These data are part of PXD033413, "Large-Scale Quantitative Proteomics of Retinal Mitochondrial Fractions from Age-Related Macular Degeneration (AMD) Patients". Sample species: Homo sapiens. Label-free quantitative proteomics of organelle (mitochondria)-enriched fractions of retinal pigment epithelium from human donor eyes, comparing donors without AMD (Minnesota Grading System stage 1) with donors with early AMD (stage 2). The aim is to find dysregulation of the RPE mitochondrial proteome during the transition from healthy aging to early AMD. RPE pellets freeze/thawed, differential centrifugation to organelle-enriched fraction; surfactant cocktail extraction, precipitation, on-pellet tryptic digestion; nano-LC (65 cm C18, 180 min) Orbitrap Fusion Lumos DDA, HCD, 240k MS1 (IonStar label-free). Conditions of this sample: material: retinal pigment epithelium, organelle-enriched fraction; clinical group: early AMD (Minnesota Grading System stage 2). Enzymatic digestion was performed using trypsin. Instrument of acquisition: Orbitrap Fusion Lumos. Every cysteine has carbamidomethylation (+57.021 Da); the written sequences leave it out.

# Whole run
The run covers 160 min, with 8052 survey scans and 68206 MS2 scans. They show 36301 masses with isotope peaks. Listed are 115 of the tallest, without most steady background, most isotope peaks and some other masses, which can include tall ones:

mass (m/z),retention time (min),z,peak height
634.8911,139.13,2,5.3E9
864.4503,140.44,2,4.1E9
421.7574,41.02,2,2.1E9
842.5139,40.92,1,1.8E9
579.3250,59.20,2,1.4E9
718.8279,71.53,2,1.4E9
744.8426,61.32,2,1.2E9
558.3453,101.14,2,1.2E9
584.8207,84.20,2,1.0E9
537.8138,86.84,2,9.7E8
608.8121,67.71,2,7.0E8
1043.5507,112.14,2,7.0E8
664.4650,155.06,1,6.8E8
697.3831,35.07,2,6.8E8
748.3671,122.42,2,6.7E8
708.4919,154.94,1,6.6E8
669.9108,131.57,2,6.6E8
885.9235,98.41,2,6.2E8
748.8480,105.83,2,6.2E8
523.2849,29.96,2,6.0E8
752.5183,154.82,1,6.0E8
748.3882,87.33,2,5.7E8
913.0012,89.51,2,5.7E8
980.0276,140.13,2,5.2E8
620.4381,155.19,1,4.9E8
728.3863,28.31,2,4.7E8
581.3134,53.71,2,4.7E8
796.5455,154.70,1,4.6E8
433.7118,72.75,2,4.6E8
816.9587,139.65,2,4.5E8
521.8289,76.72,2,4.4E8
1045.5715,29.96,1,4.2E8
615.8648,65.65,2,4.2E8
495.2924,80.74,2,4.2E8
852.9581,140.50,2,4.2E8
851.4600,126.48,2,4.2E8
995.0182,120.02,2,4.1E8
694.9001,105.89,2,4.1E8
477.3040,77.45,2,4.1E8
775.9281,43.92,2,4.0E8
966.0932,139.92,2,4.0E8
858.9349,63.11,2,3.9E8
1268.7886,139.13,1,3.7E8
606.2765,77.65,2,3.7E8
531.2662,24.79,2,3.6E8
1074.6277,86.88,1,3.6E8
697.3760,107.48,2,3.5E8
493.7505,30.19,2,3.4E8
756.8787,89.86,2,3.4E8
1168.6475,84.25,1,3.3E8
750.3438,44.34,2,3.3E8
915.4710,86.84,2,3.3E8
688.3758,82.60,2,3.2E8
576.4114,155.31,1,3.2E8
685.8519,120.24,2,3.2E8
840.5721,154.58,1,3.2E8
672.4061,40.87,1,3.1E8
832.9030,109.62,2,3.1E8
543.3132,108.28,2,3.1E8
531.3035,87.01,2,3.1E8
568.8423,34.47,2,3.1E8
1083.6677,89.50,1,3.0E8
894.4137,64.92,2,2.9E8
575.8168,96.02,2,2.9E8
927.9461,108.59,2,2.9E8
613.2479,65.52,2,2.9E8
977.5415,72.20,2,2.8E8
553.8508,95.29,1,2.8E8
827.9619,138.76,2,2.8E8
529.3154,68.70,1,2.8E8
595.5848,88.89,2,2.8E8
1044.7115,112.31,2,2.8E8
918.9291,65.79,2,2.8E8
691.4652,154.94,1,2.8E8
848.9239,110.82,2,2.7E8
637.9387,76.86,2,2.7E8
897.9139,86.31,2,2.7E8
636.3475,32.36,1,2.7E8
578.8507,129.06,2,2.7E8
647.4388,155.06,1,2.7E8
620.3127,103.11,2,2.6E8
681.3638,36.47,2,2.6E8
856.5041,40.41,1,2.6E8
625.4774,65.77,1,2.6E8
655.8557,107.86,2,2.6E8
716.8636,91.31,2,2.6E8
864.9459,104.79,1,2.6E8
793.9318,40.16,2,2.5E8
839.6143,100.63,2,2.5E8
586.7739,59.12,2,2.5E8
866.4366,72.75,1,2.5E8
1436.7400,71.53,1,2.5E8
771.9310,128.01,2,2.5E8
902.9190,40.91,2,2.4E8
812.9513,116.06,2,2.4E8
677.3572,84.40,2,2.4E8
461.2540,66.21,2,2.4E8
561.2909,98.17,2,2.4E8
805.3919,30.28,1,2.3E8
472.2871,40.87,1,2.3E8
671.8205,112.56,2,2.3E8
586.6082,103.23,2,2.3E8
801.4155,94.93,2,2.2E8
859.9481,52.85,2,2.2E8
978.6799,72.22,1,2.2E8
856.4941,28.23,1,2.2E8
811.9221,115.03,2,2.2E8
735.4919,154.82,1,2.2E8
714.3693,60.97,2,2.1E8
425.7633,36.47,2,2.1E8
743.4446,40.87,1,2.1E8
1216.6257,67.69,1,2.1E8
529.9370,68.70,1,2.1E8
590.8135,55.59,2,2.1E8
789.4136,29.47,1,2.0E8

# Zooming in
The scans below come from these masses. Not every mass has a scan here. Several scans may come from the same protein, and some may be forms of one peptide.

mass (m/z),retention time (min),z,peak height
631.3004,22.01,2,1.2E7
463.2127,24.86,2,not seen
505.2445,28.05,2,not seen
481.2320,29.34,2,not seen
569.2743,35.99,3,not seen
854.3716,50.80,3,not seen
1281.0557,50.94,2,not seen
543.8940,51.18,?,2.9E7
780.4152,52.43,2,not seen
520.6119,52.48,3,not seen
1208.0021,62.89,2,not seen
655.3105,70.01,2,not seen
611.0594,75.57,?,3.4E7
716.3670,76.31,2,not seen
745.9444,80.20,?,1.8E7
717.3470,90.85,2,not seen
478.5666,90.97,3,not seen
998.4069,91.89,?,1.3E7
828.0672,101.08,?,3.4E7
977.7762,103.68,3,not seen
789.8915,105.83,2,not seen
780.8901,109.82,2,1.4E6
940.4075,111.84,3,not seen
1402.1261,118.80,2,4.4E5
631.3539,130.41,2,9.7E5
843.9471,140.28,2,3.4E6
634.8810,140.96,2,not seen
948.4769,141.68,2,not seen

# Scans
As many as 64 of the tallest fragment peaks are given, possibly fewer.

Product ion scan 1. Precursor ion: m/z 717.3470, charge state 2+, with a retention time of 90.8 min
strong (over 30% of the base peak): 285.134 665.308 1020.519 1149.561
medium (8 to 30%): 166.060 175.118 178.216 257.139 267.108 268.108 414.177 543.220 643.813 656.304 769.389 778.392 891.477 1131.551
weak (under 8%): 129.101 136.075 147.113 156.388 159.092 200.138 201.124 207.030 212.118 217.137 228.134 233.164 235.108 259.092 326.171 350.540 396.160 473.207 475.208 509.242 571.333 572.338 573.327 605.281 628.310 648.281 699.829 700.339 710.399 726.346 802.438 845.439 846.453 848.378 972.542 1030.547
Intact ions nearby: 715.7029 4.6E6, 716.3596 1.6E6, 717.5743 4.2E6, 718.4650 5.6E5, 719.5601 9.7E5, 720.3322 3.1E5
Identified fragments: 175.118 (y1+), 257.139 (a2+), 259.092 (EE internal), 267.108 (HE internal), 285.134 (b2+), 414.177 (b3+), 543.220 (b4+), 628.310 (a5+), 643.813 (y10++), 648.281 (y5-NH3+), 656.304 (b5+), 665.308 (y5+), 769.389 (b6+), 778.392 (y6+), 891.477 (y7+), 1020.519 (y8+), 1131.551 (y9-H2O+), 1149.561 (y9+)
Candidates, best first: {"FHEEILPMFDR": "99%"}
Source protein: Rod cGMP-specific 3',5'-cyclic phosphodiesterase subunit beta (PDE6B, P35913)

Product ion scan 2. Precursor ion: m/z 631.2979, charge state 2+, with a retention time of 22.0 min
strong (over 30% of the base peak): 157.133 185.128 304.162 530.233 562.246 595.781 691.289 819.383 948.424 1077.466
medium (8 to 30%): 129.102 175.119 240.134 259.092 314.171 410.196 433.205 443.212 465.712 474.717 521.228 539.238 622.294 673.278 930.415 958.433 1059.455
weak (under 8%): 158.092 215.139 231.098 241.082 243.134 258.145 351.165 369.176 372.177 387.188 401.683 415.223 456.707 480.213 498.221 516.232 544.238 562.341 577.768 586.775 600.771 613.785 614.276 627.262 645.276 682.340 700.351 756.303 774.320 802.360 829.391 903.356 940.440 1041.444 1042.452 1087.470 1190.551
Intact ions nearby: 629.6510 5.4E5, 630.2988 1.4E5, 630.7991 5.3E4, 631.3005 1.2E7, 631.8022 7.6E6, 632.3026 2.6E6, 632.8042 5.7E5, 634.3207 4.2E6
Identified fragments: 157.133 (a2+), 158.092 (y1-NH3+), 175.119 (y1+), 185.128 (b2+), 215.139 (LE-CO internal), 231.098 (EE-CO internal), 240.134 (EK-H2O internal), 241.082 (EE-H2O internal), 243.134 (LE internal), 258.145 (EK internal), 259.092 (EE internal), 304.162 (y2+), 314.171 (b3+), 369.176 (EEK-H2O internal), 372.177 (LEE internal), 387.188 (EEK internal), 401.683 (y6-NH3++), 410.196 (y6++), 433.205 (y3+), 443.212 (b4+), 465.712 (y7-H2O++), 474.717 (y7++), 516.232 (EEKE internal), 530.233 (y8-H2O++), 539.238 (y8++), 544.238 (b9++), 562.246 (y4+), 586.775 (y9-H2O++), 595.781 (y9++), 622.294 (p-H2O++), 673.278 (y5-H2O+), 682.340 (b6-H2O+), 691.289 (y5+), 700.351 (b6+), 802.360 (y6-NH3+), 819.383 (y6+), 829.391 (b7+), 930.415 (y7-H2O+), 948.424 (y7+), 958.433 (b8+), 1059.455 (y8-H2O+), 1077.466 (y8+), 1087.470 (b9+), 1190.551 (y9+)
Candidates, best first: {"ALEEKEEEER": "99%"}
Source protein: Rod cGMP-specific 3',5'-cyclic phosphodiesterase subunit beta (PDE6B, P35913)

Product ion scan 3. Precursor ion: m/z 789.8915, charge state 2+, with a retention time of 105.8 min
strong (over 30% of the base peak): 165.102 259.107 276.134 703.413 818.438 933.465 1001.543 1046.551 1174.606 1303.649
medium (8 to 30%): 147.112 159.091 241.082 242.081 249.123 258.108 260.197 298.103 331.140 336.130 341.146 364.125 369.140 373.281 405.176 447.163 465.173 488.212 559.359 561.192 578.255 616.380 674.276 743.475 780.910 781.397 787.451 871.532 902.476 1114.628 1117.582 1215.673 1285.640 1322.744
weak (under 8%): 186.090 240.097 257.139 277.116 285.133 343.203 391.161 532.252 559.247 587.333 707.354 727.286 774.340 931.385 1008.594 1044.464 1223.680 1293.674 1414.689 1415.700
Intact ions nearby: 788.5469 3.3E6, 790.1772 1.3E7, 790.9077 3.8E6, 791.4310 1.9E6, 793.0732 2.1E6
Identified fragments: 147.112 (y1+), 159.091 (imm. W), 240.097 (QE-H2O internal), 258.108 (QE internal), 259.107 (b2-NH3+), 260.197 (y2+), 276.134 (b2+), 331.140 (SGW internal), 373.281 (y3+), 405.176 (b3+), 559.359 (y4+), 616.380 (y5+), 703.413 (y6+), 707.354 (y13-H2O++), 818.438 (y7+), 933.465 (y8+), 1046.551 (y9+), 1117.582 (y10+), 1174.606 (y11+), 1285.640 (y12-H2O+), 1303.649 (y12+)
Candidates, best first: {"FQEGALDDSGWLIK": "99%"}
Source protein: Rod cGMP-specific 3',5'-cyclic phosphodiesterase subunit beta (PDE6B, P35913)

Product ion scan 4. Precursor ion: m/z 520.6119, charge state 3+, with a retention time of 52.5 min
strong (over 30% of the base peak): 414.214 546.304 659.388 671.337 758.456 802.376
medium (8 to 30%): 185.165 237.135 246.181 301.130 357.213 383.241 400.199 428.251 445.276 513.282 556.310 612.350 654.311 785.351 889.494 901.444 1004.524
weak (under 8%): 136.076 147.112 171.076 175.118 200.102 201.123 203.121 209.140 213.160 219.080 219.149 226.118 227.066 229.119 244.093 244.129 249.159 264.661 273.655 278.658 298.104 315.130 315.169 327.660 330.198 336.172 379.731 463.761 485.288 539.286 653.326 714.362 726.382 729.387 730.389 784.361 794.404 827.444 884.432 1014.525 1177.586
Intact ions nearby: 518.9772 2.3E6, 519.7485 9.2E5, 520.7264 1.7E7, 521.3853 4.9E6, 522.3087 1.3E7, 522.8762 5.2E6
Identified fragments: 136.076 (imm. Y), 147.112 (y1+), 185.165 (VL-CO internal), 200.102 (AQ internal), 201.123 (DI-CO internal), 209.140 (HV-CO internal), 213.160 (VL internal), 226.118 (b2-H2O+), 229.119 (DI internal), 237.135 (HV internal), 244.093 (QD internal), 244.129 (b2+), 246.181 (y2+), 273.655 (y4++), 278.658 (b5++), 301.130 (YH internal), 315.130 (AQD internal), 327.660 (b6-NH3++), 330.198 (y5++), 336.172 (b6++), 357.213 (b3+), 379.731 (y6++), 383.241 (y3+), 400.199 (YHV internal), 414.214 (LYH internal), 428.251 (b4+), 513.282 (VLYH internal), 539.286 (b5-NH3+), 546.304 (y4+), 556.310 (b5+), 653.326 (b6-H2O+), 654.311 (b6-NH3+), 659.388 (y5+), 671.337 (b6+), 758.456 (y6+), 784.361 (b7-H2O+), 785.351 (b7-NH3+), 802.376 (b7+), 889.494 (y7+), 901.444 (b8+), 1004.524 (y8+), 1014.525 (b9+), 1177.586 (b10+)
Candidates, best first: {"KDIAQDMVLYHVK": "99%"}
Source protein: Rod cGMP-specific 3',5'-cyclic phosphodiesterase subunit beta (PDE6B, P35913)

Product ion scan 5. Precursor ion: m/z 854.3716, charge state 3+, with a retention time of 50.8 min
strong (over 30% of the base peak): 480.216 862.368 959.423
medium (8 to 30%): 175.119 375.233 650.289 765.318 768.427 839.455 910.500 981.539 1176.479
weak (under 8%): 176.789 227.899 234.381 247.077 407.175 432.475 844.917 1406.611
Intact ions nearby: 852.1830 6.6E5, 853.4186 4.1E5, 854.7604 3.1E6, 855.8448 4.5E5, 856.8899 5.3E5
Identified fragments: 175.119 (y1+), 375.233 (y3+), 480.216 (y8++), 650.289 (y5+), 765.318 (y6+), 768.427 (b7+), 839.455 (b8+), 862.368 (y7+), 910.500 (b9+), 959.423 (y8+), 981.539 (b10+), 1176.479 (y10+)
Candidates, best first: {"KLSPENVAAACEDGCPPDCDSLR": "99%"}
Source protein: Rod cGMP-specific 3',5'-cyclic phosphodiesterase subunit beta (PDE6B, P35913)

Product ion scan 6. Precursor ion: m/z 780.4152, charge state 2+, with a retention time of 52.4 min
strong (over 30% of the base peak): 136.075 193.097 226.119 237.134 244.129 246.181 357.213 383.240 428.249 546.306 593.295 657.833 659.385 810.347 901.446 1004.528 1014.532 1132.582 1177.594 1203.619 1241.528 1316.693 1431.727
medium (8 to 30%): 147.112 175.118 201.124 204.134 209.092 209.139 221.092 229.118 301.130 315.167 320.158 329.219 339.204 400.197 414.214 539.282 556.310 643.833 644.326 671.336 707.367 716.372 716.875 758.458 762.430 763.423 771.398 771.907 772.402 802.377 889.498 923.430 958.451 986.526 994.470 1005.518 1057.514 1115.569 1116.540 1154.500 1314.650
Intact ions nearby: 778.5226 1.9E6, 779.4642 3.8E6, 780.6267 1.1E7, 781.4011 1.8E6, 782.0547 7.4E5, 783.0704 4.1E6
Same neutral mass as scan 4, at another charge and at about the same time. Recurring here: that scan's y1+, y2+, y3+, y4+, y5+, y6+, y7+ and y8+.
Identified fragments: 136.075 (imm. Y), 147.112 (y1+), 201.124 (DI-CO internal), 209.139 (HV-CO internal), 226.119 (b2-H2O+), 229.118 (DI internal), 237.134 (HV internal), 244.129 (b2+), 246.181 (y2+), 301.130 (YH internal), 329.219 (a3+), 339.204 (b3-H2O+), 357.213 (b3+), 383.240 (y3+), 400.197 (YHV internal), 414.214 (LYH internal), 428.249 (b4+), 539.282 (b5-NH3+), 546.306 (y4+), 556.310 (b5+), 657.833 (b11++), 659.385 (y5+), 671.336 (b6+), 707.367 (b12++), 716.372 (y12++), 716.875 (y12++ iso1), 758.458 (y6+), 771.907 (p-NH3++), 772.402 (p-NH3++ iso1), 802.377 (b7+), 889.498 (y7+), 901.446 (b8+), 986.526 (y8-H2O+), 1004.528 (y8+), 1014.532 (b9+), 1115.569 (y9-NH3+), 1132.582 (y9+), 1177.594 (b10+), 1203.619 (y10+), 1314.650 (b11+), 1316.693 (y11+), 1431.727 (y12+)
Candidates, best first: {"KDIAQDMVLYHVK": "99%"}
Source protein: Rod cGMP-specific 3',5'-cyclic phosphodiesterase subunit beta (PDE6B, P35913)
Likely also present: GYVSCALGCPYEGK, 2+, precursor 780.84. Ions: 204.134 (y2+), 221.092 (b2+), 320.158 (b3+), 593.295 (y5+), 810.347 (y7+), 923.430 (y8+), 994.470 (y9+), 1154.500 (y10+), 1241.528 (y11+)

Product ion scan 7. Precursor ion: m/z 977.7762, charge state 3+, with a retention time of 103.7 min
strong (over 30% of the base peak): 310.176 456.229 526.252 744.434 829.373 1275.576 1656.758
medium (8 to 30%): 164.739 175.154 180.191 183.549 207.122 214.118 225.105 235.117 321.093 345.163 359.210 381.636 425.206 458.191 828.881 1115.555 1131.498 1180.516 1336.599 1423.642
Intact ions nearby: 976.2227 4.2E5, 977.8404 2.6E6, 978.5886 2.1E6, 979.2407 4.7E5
Identified fragments: 214.118 (VN internal), 310.176 (y2+), 345.163 (MVN internal), 359.210 (b3+), 425.206 (y3+), 456.229 (b4-NH3+), 458.191 (NVED internal), 526.252 (y4+), 828.881 (b14++), 1115.555 (b10+), 1180.516 (y20++), 1275.576 (b11+), 1336.599 (y23++), 1656.758 (b14+)
Candidates, best first: {"KMVNVEDVAECPHFSSFADELTDYK": "90%"}
Source protein: Rod cGMP-specific 3',5'-cyclic phosphodiesterase subunit beta (PDE6B, P35913)

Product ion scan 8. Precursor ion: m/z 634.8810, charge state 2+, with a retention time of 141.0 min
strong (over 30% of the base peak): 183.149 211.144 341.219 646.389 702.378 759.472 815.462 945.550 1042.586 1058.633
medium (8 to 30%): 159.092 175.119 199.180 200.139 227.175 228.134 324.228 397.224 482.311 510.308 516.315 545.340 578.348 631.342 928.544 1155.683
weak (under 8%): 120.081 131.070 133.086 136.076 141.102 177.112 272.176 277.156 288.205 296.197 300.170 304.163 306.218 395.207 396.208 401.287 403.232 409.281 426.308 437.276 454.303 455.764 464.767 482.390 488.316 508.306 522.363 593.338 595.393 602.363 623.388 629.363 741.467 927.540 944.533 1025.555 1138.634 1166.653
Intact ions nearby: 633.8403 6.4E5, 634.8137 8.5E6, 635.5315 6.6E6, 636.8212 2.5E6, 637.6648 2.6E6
Identified fragments: 175.119 (y1+), 183.149 (a2+), 199.180 (LI-CO internal), 211.144 (b2+), 227.175 (LI internal), 288.205 (y2+), 306.218 (b3-H2O+), 324.228 (b3+), 401.287 (y3+), 464.767 (y8-NH3++), 578.348 (y10++), 593.338 (b6-H2O+), 741.467 (y6-H2O+), 759.472 (y6+), 927.540 (y8-H2O+), 945.550 (y8+), 1058.633 (y9+), 1138.634 (y10-NH3+), 1155.683 (y10+)
Candidates, best first: {"LPLADTEKLIR": "99%"}
Source protein: Septin-1 (SEPTIN1, Q8WYJ6)

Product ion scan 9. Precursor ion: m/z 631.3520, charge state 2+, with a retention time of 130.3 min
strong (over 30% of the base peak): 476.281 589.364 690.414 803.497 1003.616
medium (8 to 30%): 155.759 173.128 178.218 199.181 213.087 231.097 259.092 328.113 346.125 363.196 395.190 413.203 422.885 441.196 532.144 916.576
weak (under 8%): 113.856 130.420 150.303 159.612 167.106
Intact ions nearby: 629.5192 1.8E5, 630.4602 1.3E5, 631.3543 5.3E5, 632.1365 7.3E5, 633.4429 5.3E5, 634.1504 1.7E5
Identified fragments: 231.097 (a2+), 259.092 (b2+), 328.113 (b3-H2O+), 346.125 (b3+), 363.196 (y3+), 441.196 (b4-H2O+), 476.281 (y4+), 589.364 (y5+), 690.414 (y6+), 803.497 (y7+), 916.576 (y8+), 1003.616 (y9+)
Candidates, best first: {"EESILTLLTSR": "99%"}
Source protein: Annexin A5 (ANXA5, P08758)

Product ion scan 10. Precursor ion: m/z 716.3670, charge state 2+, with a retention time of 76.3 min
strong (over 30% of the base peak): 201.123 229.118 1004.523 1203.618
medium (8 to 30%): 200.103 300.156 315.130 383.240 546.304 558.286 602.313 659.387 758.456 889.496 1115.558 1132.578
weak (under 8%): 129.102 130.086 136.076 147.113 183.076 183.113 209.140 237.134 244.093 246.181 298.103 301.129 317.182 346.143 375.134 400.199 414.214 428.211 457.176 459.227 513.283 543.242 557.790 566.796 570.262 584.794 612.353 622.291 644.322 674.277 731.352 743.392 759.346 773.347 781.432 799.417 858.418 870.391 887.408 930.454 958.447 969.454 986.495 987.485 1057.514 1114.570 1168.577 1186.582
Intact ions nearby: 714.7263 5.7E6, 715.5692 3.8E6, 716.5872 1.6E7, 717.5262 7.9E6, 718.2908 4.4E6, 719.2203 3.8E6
Against scan 4, this peptide measures about 128.09 Da lighter. Recurring here: scan 4's y1+, y2+, y3+, y4+, y5+, y6+, y7+ and y8+. Moved by the same mass: scan 4's b3+ to 229.118 (b2+ here), b4+ to 300.156 (b3+ here), b5+ to 428.211 (b4+ here), b6+ to 543.242 (b5+ here), b7+ to 674.277 (b6+ here).
Identified fragments: 129.102 (y1-H2O+), 130.086 (y1-NH3+), 136.076 (imm. Y), 147.113 (y1+), 200.103 (AQ internal), 201.123 (a2+), 209.140 (HV-CO internal), 229.118 (b2+), 237.134 (HV internal), 244.093 (QD internal), 246.181 (y2+), 300.156 (b3+), 301.129 (YH internal), 315.130 (AQD internal), 346.143 (DMV internal), 375.134 (QDM internal), 383.240 (y3+), 400.199 (YHV internal), 414.214 (LYH internal), 428.211 (b4+), 459.227 (DMVL internal), 513.283 (VLYH internal), 543.242 (b5+), 546.304 (y4+), 557.790 (y9-H2O++), 558.286 (y9-NH3++), 566.796 (y9++), 602.313 (y10++), 659.387 (y5+), 674.277 (b6+), 758.456 (y6+), 773.347 (b7+), 889.496 (y7+), 1004.523 (y8+), 1114.570 (y9-H2O+), 1115.558 (y9-NH3+), 1132.578 (y9+), 1186.582 (y10-NH3+), 1203.618 (y10+)
Candidates, best first: {"DIAQDMVLYHVK": "99%"}
Source protein: Rod cGMP-specific 3',5'-cyclic phosphodiesterase subunit beta (PDE6B, P35913)

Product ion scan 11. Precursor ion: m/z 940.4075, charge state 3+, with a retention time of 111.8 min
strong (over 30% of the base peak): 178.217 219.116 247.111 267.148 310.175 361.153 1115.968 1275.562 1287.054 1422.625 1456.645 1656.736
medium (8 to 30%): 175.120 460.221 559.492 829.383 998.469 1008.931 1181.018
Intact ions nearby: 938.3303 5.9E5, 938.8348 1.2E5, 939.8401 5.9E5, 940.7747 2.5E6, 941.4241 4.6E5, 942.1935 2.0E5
Identified fragments: 219.116 (a2+), 247.111 (b2+), 310.175 (y2+), 361.153 (b3+), 460.221 (b4+), 1008.931 (y17++), 1115.968 (y19++), 1275.562 (y11+), 1287.054 (y22++), 1422.625 (y12+), 1656.736 (y14+)
Candidates, best first: {"M[+15.9949]VNVEDVAECPHFSSFADELTDYK": "90%"}
Source protein: Rod cGMP-specific 3',5'-cyclic phosphodiesterase subunit beta (PDE6B, P35913)

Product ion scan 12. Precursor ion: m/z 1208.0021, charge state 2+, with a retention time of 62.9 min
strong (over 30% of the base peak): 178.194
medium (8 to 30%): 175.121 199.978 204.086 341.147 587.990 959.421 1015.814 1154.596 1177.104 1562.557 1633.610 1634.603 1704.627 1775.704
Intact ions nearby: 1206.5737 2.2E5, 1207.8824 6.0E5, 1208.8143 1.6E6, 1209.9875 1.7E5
Identified fragments: 175.121 (y1+), 341.147 (PEN internal), 959.421 (y8+), 1562.557 (y13+), 1633.610 (y14+), 1634.603 (y14+ iso1), 1704.627 (y15+), 1775.704 (y16+)
Candidates, best first: {"LSPENVAAACED[-18.0106]GCPPDCDSLR": "30%", "LSPENVAAACE[-18.0106]DGCPPDCDSLR": "5%"}
These differ only in where the modification sits.
Source protein: Rod cGMP-specific 3',5'-cyclic phosphodiesterase subunit beta (PDE6B, P35913), if the peptide is right

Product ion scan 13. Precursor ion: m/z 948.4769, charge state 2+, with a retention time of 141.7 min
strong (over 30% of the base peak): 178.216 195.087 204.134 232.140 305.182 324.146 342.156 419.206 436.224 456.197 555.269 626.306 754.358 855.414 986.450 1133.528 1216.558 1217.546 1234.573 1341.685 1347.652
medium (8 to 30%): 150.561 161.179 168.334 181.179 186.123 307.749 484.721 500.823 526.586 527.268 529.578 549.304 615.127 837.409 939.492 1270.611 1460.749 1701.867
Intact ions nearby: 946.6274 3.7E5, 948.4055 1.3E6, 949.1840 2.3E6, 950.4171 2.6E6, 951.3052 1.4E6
Identified fragments: 186.123 (y2-H2O+), 195.087 (b2+), 204.134 (y2+), 305.182 (y3+), 324.146 (b3-H2O+), 342.156 (b3+), 419.206 (b8-H2O++), 436.224 (y4+), 456.197 (b4+), 484.721 (b9-H2O++), 527.268 (a5+), 549.304 (y5+), 555.269 (b5+), 626.306 (b6+), 754.358 (b7+), 837.409 (b8-H2O+), 855.414 (b8+), 939.492 (p-H2O++), 986.450 (b9+), 1133.528 (b10+), 1216.558 (b11-H2O+), 1217.546 (b11-NH3+), 1234.573 (b11+), 1341.685 (y12+), 1347.652 (b12+), 1460.749 (b13+), 1701.867 (y15+)
Candidates, best first: {"HGFNVAQTMFTLLMTGK": "99%"}
Source protein: Rod cGMP-specific 3',5'-cyclic phosphodiesterase subunit beta (PDE6B, P35913)

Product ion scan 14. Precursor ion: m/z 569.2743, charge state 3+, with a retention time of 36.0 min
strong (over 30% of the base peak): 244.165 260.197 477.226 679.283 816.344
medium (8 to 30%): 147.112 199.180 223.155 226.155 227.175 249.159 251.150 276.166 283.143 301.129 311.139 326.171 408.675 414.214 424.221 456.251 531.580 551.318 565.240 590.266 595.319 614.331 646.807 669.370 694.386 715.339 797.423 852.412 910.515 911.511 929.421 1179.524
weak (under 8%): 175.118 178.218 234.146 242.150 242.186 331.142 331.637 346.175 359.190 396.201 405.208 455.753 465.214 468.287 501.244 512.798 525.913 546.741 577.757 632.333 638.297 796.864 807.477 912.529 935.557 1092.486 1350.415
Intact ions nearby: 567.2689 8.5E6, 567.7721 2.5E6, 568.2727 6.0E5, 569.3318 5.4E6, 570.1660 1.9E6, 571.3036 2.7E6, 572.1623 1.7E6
Identified fragments: 175.118 (y1+), 249.159 (a2+), 276.166 (y2+), 331.142 (y5-H2O++), 331.637 (y5-NH3++), 396.201 (b3-H2O+), 405.208 (y3+), 408.675 (y6++), 414.214 (b3+), 465.214 (y7++), 477.226 (y11+++), 501.244 (YHLS internal), 531.580 (y12+++), 546.741 (y8++), 565.240 (y4+), 590.266 (y9++), 614.331 (b5+), 638.297 (y10-NH3++), 646.807 (y10++), 679.283 (y5+), 715.339 (y11++), 796.864 (y12++), 816.344 (y6+), 929.421 (y7+), 1092.486 (y8+), 1179.524 (y9+)
Candidates, best first: {"IYHLSYLHNCETR": "99%"}
Source protein: Rod cGMP-specific 3',5'-cyclic phosphodiesterase subunit beta (PDE6B, P35913)

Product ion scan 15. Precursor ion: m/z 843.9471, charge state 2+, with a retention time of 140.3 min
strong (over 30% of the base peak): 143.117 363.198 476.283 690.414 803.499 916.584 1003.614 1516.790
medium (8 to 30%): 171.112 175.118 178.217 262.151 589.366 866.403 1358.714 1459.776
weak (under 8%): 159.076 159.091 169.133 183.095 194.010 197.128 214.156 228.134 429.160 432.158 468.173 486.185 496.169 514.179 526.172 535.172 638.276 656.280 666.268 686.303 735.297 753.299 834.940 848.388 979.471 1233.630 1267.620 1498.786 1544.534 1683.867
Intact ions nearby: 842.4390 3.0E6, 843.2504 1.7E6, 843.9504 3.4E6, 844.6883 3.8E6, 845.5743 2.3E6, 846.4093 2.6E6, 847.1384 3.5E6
Relative to scan 9, this peptide measures about 425.19 Da heavier. The peaks in common include scan 9's y3+, y4+, y5+, y6+, y7+, y8+ and y9+.
Identified fragments: 143.117 (a2+), 159.076 (GT internal), 171.112 (b2+), 175.118 (y1+), 228.134 (b3+), 262.151 (y2+), 363.198 (y3+), 476.283 (y4+), 589.366 (y5+), 666.268 (b7-H2O+), 690.414 (y6+), 753.299 (b8-H2O+), 803.499 (y7+), 834.940 (p-H2O++), 916.584 (y8+), 979.471 (b10-H2O+), 1003.614 (y9+), 1358.714 (y12+), 1459.776 (y13+), 1498.786 (y14-H2O+), 1516.790 (y14+)
Candidates, best first: {"GLGTD[-18.0106]EESILTLLTSR": "60%", "GLGTDE[-18.0106]ESILTLLTSR": "15%", "GLGTDEE[-18.0106]SILTLLTSR": "15%"}
These differ only in where the modification sits.
Source protein: Annexin A5 (ANXA5, P08758)

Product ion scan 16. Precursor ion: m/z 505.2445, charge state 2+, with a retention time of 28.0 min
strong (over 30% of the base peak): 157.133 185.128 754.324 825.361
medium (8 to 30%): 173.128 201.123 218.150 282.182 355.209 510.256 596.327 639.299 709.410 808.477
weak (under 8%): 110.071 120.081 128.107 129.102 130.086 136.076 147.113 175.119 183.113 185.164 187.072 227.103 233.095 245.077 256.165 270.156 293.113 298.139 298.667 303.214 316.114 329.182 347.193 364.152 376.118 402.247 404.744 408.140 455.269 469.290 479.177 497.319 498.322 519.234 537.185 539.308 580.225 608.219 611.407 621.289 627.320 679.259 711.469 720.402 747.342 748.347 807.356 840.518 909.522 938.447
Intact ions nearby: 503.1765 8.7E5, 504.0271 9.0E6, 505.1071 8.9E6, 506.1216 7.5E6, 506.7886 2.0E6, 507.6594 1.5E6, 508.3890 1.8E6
Identified fragments: 129.102 (y1-H2O+), 130.086 (y1-NH3+), 136.076 (imm. Y), 147.113 (y1+), 157.133 (a2+), 185.128 (b2+), 187.072 (AD internal), 201.123 (y2-NH3+), 218.150 (y2+), 245.077 (DE internal), 256.165 (b3+), 293.113 (EY internal), 316.114 (ADE internal), 329.182 (y3-H2O+), 347.193 (y3+), 364.152 (YEA internal), 408.140 (DEY internal), 479.177 (ADEY internal), 510.256 (y4+), 537.185 (DEYE internal), 621.289 (y5-H2O+), 639.299 (y5+), 754.324 (y6+), 807.356 (y7-H2O+), 825.361 (y7+), 938.447 (y8+)
Candidates, best first: {"ALADEYEAK": "99%"}
Source protein: Rod cGMP-specific 3',5'-cyclic phosphodiesterase subunit beta (PDE6B, P35913)
Likely also present: VTVLGHVQR, 2+, precursor 504.80. Ions: 175.119 (y1+), 402.247 (y3+), 539.308 (y4+), 596.327 (y5+), 709.410 (y6+), 808.477 (y7+), 909.522 (y8+)

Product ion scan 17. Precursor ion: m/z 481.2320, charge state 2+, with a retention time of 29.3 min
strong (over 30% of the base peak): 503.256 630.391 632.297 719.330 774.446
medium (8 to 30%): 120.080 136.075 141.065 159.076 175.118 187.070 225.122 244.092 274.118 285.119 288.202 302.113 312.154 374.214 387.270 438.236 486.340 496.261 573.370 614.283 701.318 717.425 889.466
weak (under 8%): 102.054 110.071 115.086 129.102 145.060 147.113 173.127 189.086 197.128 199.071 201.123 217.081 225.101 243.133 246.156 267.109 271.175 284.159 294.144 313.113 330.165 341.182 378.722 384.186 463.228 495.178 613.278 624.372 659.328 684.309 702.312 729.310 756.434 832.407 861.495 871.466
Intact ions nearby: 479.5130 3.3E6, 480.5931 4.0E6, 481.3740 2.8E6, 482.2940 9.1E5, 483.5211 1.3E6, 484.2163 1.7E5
Identified fragments: 102.054 (a1+), 175.118 (y1+), 225.122 (b2-H2O+), 243.133 (b2+), 246.156 (y2+), 312.154 (b3-H2O+), 330.165 (b3+), 374.214 (y3+), 503.256 (y4+), 614.283 (y5-H2O+), 632.297 (y5+), 701.318 (y6-H2O+), 719.330 (y6+), 832.407 (y7+)
Candidates, best first: {"[+42.0106]-SLSEEQAR": "99%"}
Source protein: Rod cGMP-specific 3',5'-cyclic phosphodiesterase subunit beta (PDE6B, P35913)
Likely also present: ADGSGSVVLR, 2+, precursor 480.76. Ions: 187.070 (b2+), 244.092 (b3+), 288.202 (y2+), 387.270 (y3+), 486.340 (y4+), 573.370 (y5+), 630.391 (y6+), 717.425 (y7+), 774.446 (y8+), 889.466 (y9+)

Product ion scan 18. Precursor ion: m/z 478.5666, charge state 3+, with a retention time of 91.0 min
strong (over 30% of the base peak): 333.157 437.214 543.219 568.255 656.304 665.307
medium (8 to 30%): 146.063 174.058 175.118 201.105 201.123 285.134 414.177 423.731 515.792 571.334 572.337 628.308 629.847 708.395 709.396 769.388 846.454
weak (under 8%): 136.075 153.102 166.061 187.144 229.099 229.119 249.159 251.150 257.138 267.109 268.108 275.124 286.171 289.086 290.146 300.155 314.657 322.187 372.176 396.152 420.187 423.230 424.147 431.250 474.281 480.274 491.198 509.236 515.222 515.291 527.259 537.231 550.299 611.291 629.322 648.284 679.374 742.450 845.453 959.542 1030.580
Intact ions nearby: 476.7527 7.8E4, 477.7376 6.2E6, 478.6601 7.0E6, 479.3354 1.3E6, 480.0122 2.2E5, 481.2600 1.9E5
The same neutral mass as scan 1, in a different charge state and at about the same time. The peaks in common include scan 1's b2+, b3+, b4+, b5+, b6+, y1+ and y5+.
Identified fragments: 175.118 (y1+), 201.105 (PM-CO internal), 229.099 (PM internal), 257.138 (a2+), 267.109 (HE internal), 285.134 (b2+), 290.146 (y2+), 333.157 (y5++), 372.176 (EEI internal), 396.152 (HEE internal), 414.177 (b3+), 420.187 (y3-NH3+), 437.214 (y3+), 491.198 (PMFD internal), 509.236 (HEEI internal), 515.222 (a4+), 543.219 (b4+), 568.255 (y4+), 628.308 (a5+), 648.284 (y5-NH3+), 656.304 (b5+), 665.307 (y5+), 769.388 (b6+)
Candidates, best first: {"FHEEILPMFDR": "99%"}
Source protein: Rod cGMP-specific 3',5'-cyclic phosphodiesterase subunit beta (PDE6B, P35913)

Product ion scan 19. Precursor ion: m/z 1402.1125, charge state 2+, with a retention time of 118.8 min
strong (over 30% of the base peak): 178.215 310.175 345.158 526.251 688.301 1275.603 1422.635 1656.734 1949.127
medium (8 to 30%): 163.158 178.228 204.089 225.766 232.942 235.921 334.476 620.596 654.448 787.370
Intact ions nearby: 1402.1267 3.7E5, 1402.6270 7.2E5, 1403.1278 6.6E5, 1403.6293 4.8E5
Compared with scan 11, the neutral mass is about 15.99 Da lighter. Recurring here: that scan's y2+, y12+ and y14+. Shifted by that mass: that scan's b3+ to 345.158.
Identified fragments: 310.175 (y2+), 345.158 (b3+), 526.251 (y4+), 688.301 (b6+), 787.370 (b7+), 1422.635 (y12+), 1656.734 (y14+)
Candidates, best first: {"MVNVEDVAECPHFSSFADELTDYK": "90%"}
Source protein: Rod cGMP-specific 3',5'-cyclic phosphodiesterase subunit beta (PDE6B, P35913)

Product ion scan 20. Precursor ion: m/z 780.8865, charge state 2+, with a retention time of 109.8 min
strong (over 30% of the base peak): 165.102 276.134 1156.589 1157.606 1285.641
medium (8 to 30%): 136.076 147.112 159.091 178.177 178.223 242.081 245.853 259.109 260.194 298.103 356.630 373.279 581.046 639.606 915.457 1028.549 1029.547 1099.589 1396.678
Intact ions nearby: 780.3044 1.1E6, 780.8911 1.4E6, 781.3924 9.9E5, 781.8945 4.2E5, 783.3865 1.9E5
Identified fragments: 147.112 (y1+), 159.091 (imm. W), 259.109 (b2-NH3+), 260.194 (y2+), 276.134 (b2+), 373.279 (y3+), 915.457 (y8+), 1028.549 (y9+), 1029.547 (y9+ iso1), 1099.589 (y10+), 1156.589 (y11+), 1285.641 (y12+), 1396.678 (b13-H2O+)
Candidates, best first: {"FQEGALD[-18.0106]DSGWLIK": "35%", "FQEGALDD[-18.0106]SGWLIK": "35%", "FQEGALDDS[-18.0106]GWLIK": "15%"}
These differ only in where the modification sits.
Source protein: Rod cGMP-specific 3',5'-cyclic phosphodiesterase subunit beta (PDE6B, P35913)

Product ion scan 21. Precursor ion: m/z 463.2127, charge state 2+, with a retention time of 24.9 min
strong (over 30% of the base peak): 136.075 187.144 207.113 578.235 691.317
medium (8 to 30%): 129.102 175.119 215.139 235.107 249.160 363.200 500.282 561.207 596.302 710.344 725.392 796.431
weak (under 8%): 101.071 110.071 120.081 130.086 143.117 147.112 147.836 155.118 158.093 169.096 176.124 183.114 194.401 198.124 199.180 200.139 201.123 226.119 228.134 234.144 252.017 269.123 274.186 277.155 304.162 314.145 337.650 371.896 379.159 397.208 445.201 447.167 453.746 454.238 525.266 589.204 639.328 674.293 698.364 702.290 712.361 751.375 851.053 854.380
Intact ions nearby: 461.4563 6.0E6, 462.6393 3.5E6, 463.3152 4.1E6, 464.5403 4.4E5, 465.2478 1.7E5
Identified fragments: 136.075 (imm. Y), 158.093 (y1-NH3+), 175.119 (y1+), 176.124 (y1+ iso1), 200.139 (LN-CO internal), 207.113 (a2+), 228.134 (LN internal), 235.107 (b2+), 249.160 (YL-CO internal), 277.155 (YL internal), 304.162 (y2+), 337.650 (y5-NH3++), 447.167 (y3-NH3+), 561.207 (y4-NH3+), 578.235 (y4+), 674.293 (y5-NH3+), 691.317 (y5+), 854.380 (y6+)
Candidates, best first: {"AYLNCER": "99%"}
Source protein: Rod cGMP-specific 3',5'-cyclic phosphodiesterase subunit beta (PDE6B, P35913)

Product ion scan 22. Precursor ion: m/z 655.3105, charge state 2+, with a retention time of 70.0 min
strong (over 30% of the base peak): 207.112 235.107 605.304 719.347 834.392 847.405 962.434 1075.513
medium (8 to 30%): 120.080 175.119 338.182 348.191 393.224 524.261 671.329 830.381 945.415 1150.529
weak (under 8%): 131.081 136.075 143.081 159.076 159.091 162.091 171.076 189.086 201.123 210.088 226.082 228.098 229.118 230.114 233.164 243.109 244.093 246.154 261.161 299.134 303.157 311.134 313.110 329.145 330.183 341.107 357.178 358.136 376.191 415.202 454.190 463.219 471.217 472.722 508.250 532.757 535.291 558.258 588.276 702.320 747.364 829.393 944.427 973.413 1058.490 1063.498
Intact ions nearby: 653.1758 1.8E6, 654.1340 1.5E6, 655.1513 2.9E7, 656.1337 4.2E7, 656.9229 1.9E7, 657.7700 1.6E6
Identified fragments: 120.080 (imm. F), 175.119 (y1+), 201.123 (LD-CO internal), 207.112 (a2+), 229.118 (LD internal), 233.164 (FL-CO internal), 235.107 (b2+), 243.109 (QN internal), 244.093 (DQ internal), 246.154 (y2+), 261.161 (FL internal), 303.157 (y5++), 330.183 (b3-H2O+), 348.191 (b3+), 357.178 (LDQ internal), 358.136 (DQN internal), 393.224 (y3+), 415.202 (y7-H2O++), 463.219 (b4+), 471.217 (LDQN internal), 508.250 (y4+), 588.276 (y5-NH3+), 605.304 (y5+), 702.320 (y6-NH3+), 719.347 (y6+), 829.393 (y7-H2O+), 830.381 (y7-NH3+), 847.405 (y7+), 944.427 (y8-H2O+), 962.434 (y8+), 1058.490 (y9-NH3+), 1075.513 (y9+)
Candidates, best first: {"SFLDQNPDFAR": "99%"}
Source protein: Rod cGMP-specific 3',5'-cyclic phosphodiesterase subunit beta (PDE6B, P35913)

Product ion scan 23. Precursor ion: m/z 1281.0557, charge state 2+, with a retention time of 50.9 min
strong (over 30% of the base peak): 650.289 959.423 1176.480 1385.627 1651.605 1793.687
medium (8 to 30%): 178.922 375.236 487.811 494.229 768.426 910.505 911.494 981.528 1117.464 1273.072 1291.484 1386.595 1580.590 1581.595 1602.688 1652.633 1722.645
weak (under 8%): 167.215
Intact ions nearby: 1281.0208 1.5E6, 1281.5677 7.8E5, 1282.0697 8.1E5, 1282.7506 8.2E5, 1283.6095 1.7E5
The same neutral mass as scan 5, in a different charge state and at about the same time. Recurring here: scan 5's b7+, b9+, b10+, y3+, y5+, y8+ and y10+.
Identified fragments: 375.236 (y3+), 650.289 (y5+), 768.426 (b7+), 910.505 (b9+), 959.423 (y8+), 981.528 (b10+), 1176.480 (y10+), 1291.484 (y11+), 1385.627 (b13+), 1580.590 (y13+), 1581.595 (y13+ iso1), 1602.688 (b15+), 1651.605 (y14+), 1722.645 (y15+), 1793.687 (y16+)
Candidates, best first: {"KLSPENVAAACEDGCPPDCDSLR": "90%"}
Source protein: Rod cGMP-specific 3',5'-cyclic phosphodiesterase subunit beta (PDE6B, P35913)

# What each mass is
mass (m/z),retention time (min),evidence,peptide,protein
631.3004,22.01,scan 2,ALEEKEEEER,PDE6B
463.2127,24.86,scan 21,AYLNCER,PDE6B
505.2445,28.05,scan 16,ALADEYEAK,PDE6B
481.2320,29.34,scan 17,[+42.0106]-SLSEEQAR,PDE6B
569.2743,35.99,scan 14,IYHLSYLHNCETR,PDE6B
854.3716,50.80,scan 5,KLSPENVAAACEDGCPPDCDSLR,PDE6B
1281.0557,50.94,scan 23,KLSPENVAAACEDGCPPDCDSLR,PDE6B
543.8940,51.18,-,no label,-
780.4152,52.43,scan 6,KDIAQDMVLYHVK,PDE6B
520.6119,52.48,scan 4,KDIAQDMVLYHVK,PDE6B
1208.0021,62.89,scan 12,LSPENVAAACED[-18.0106]GCPPDCDSLR (only a guess),"PDE6B, if the peptide is right"
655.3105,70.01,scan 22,SFLDQNPDFAR,PDE6B
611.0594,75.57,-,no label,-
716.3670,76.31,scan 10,DIAQDMVLYHVK,PDE6B
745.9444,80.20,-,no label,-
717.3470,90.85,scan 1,FHEEILPMFDR,PDE6B
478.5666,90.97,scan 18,FHEEILPMFDR,PDE6B
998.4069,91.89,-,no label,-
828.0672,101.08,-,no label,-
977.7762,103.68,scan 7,KMVNVEDVAECPHFSSFADELTDYK,PDE6B
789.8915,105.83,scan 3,FQEGALDDSGWLIK,PDE6B
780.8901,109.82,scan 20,FQEGALD[-18.0106]DSGWLIK (site uncertain),PDE6B
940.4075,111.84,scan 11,M[+15.9949]VNVEDVAECPHFSSFADELTDYK,PDE6B
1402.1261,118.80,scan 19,MVNVEDVAECPHFSSFADELTDYK,PDE6B
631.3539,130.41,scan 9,EESILTLLTSR,ANXA5
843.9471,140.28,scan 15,GLGTD[-18.0106]EESILTLLTSR (site uncertain),ANXA5
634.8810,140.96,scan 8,LPLADTEKLIR,SEPTIN1
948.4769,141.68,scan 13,HGFNVAQTMFTLLMTGK,PDE6B

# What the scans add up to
- Scans 1, 2, 3, 4, 5, 6, 7, 10, 11, 13, 14, 16, 17, 18, 19, 20, 21, 22 and 23: 14 peptides of Rod cGMP-specific 3',5'-cyclic phosphodiesterase subunit beta (PDE6B, P35913). These scans cover residues 2-20, 26-48, 147-171, 222-234, 266-272, 368-381, 445-457, 561-577, 789-799, 809-817 and 820-829 of its 854 residues. Scan 12 may belong here too.
- Scans 9 and 15: 2 peptides of Annexin A5 (ANXA5, P08758). These scans cover residues 30-45 of its 320 residues.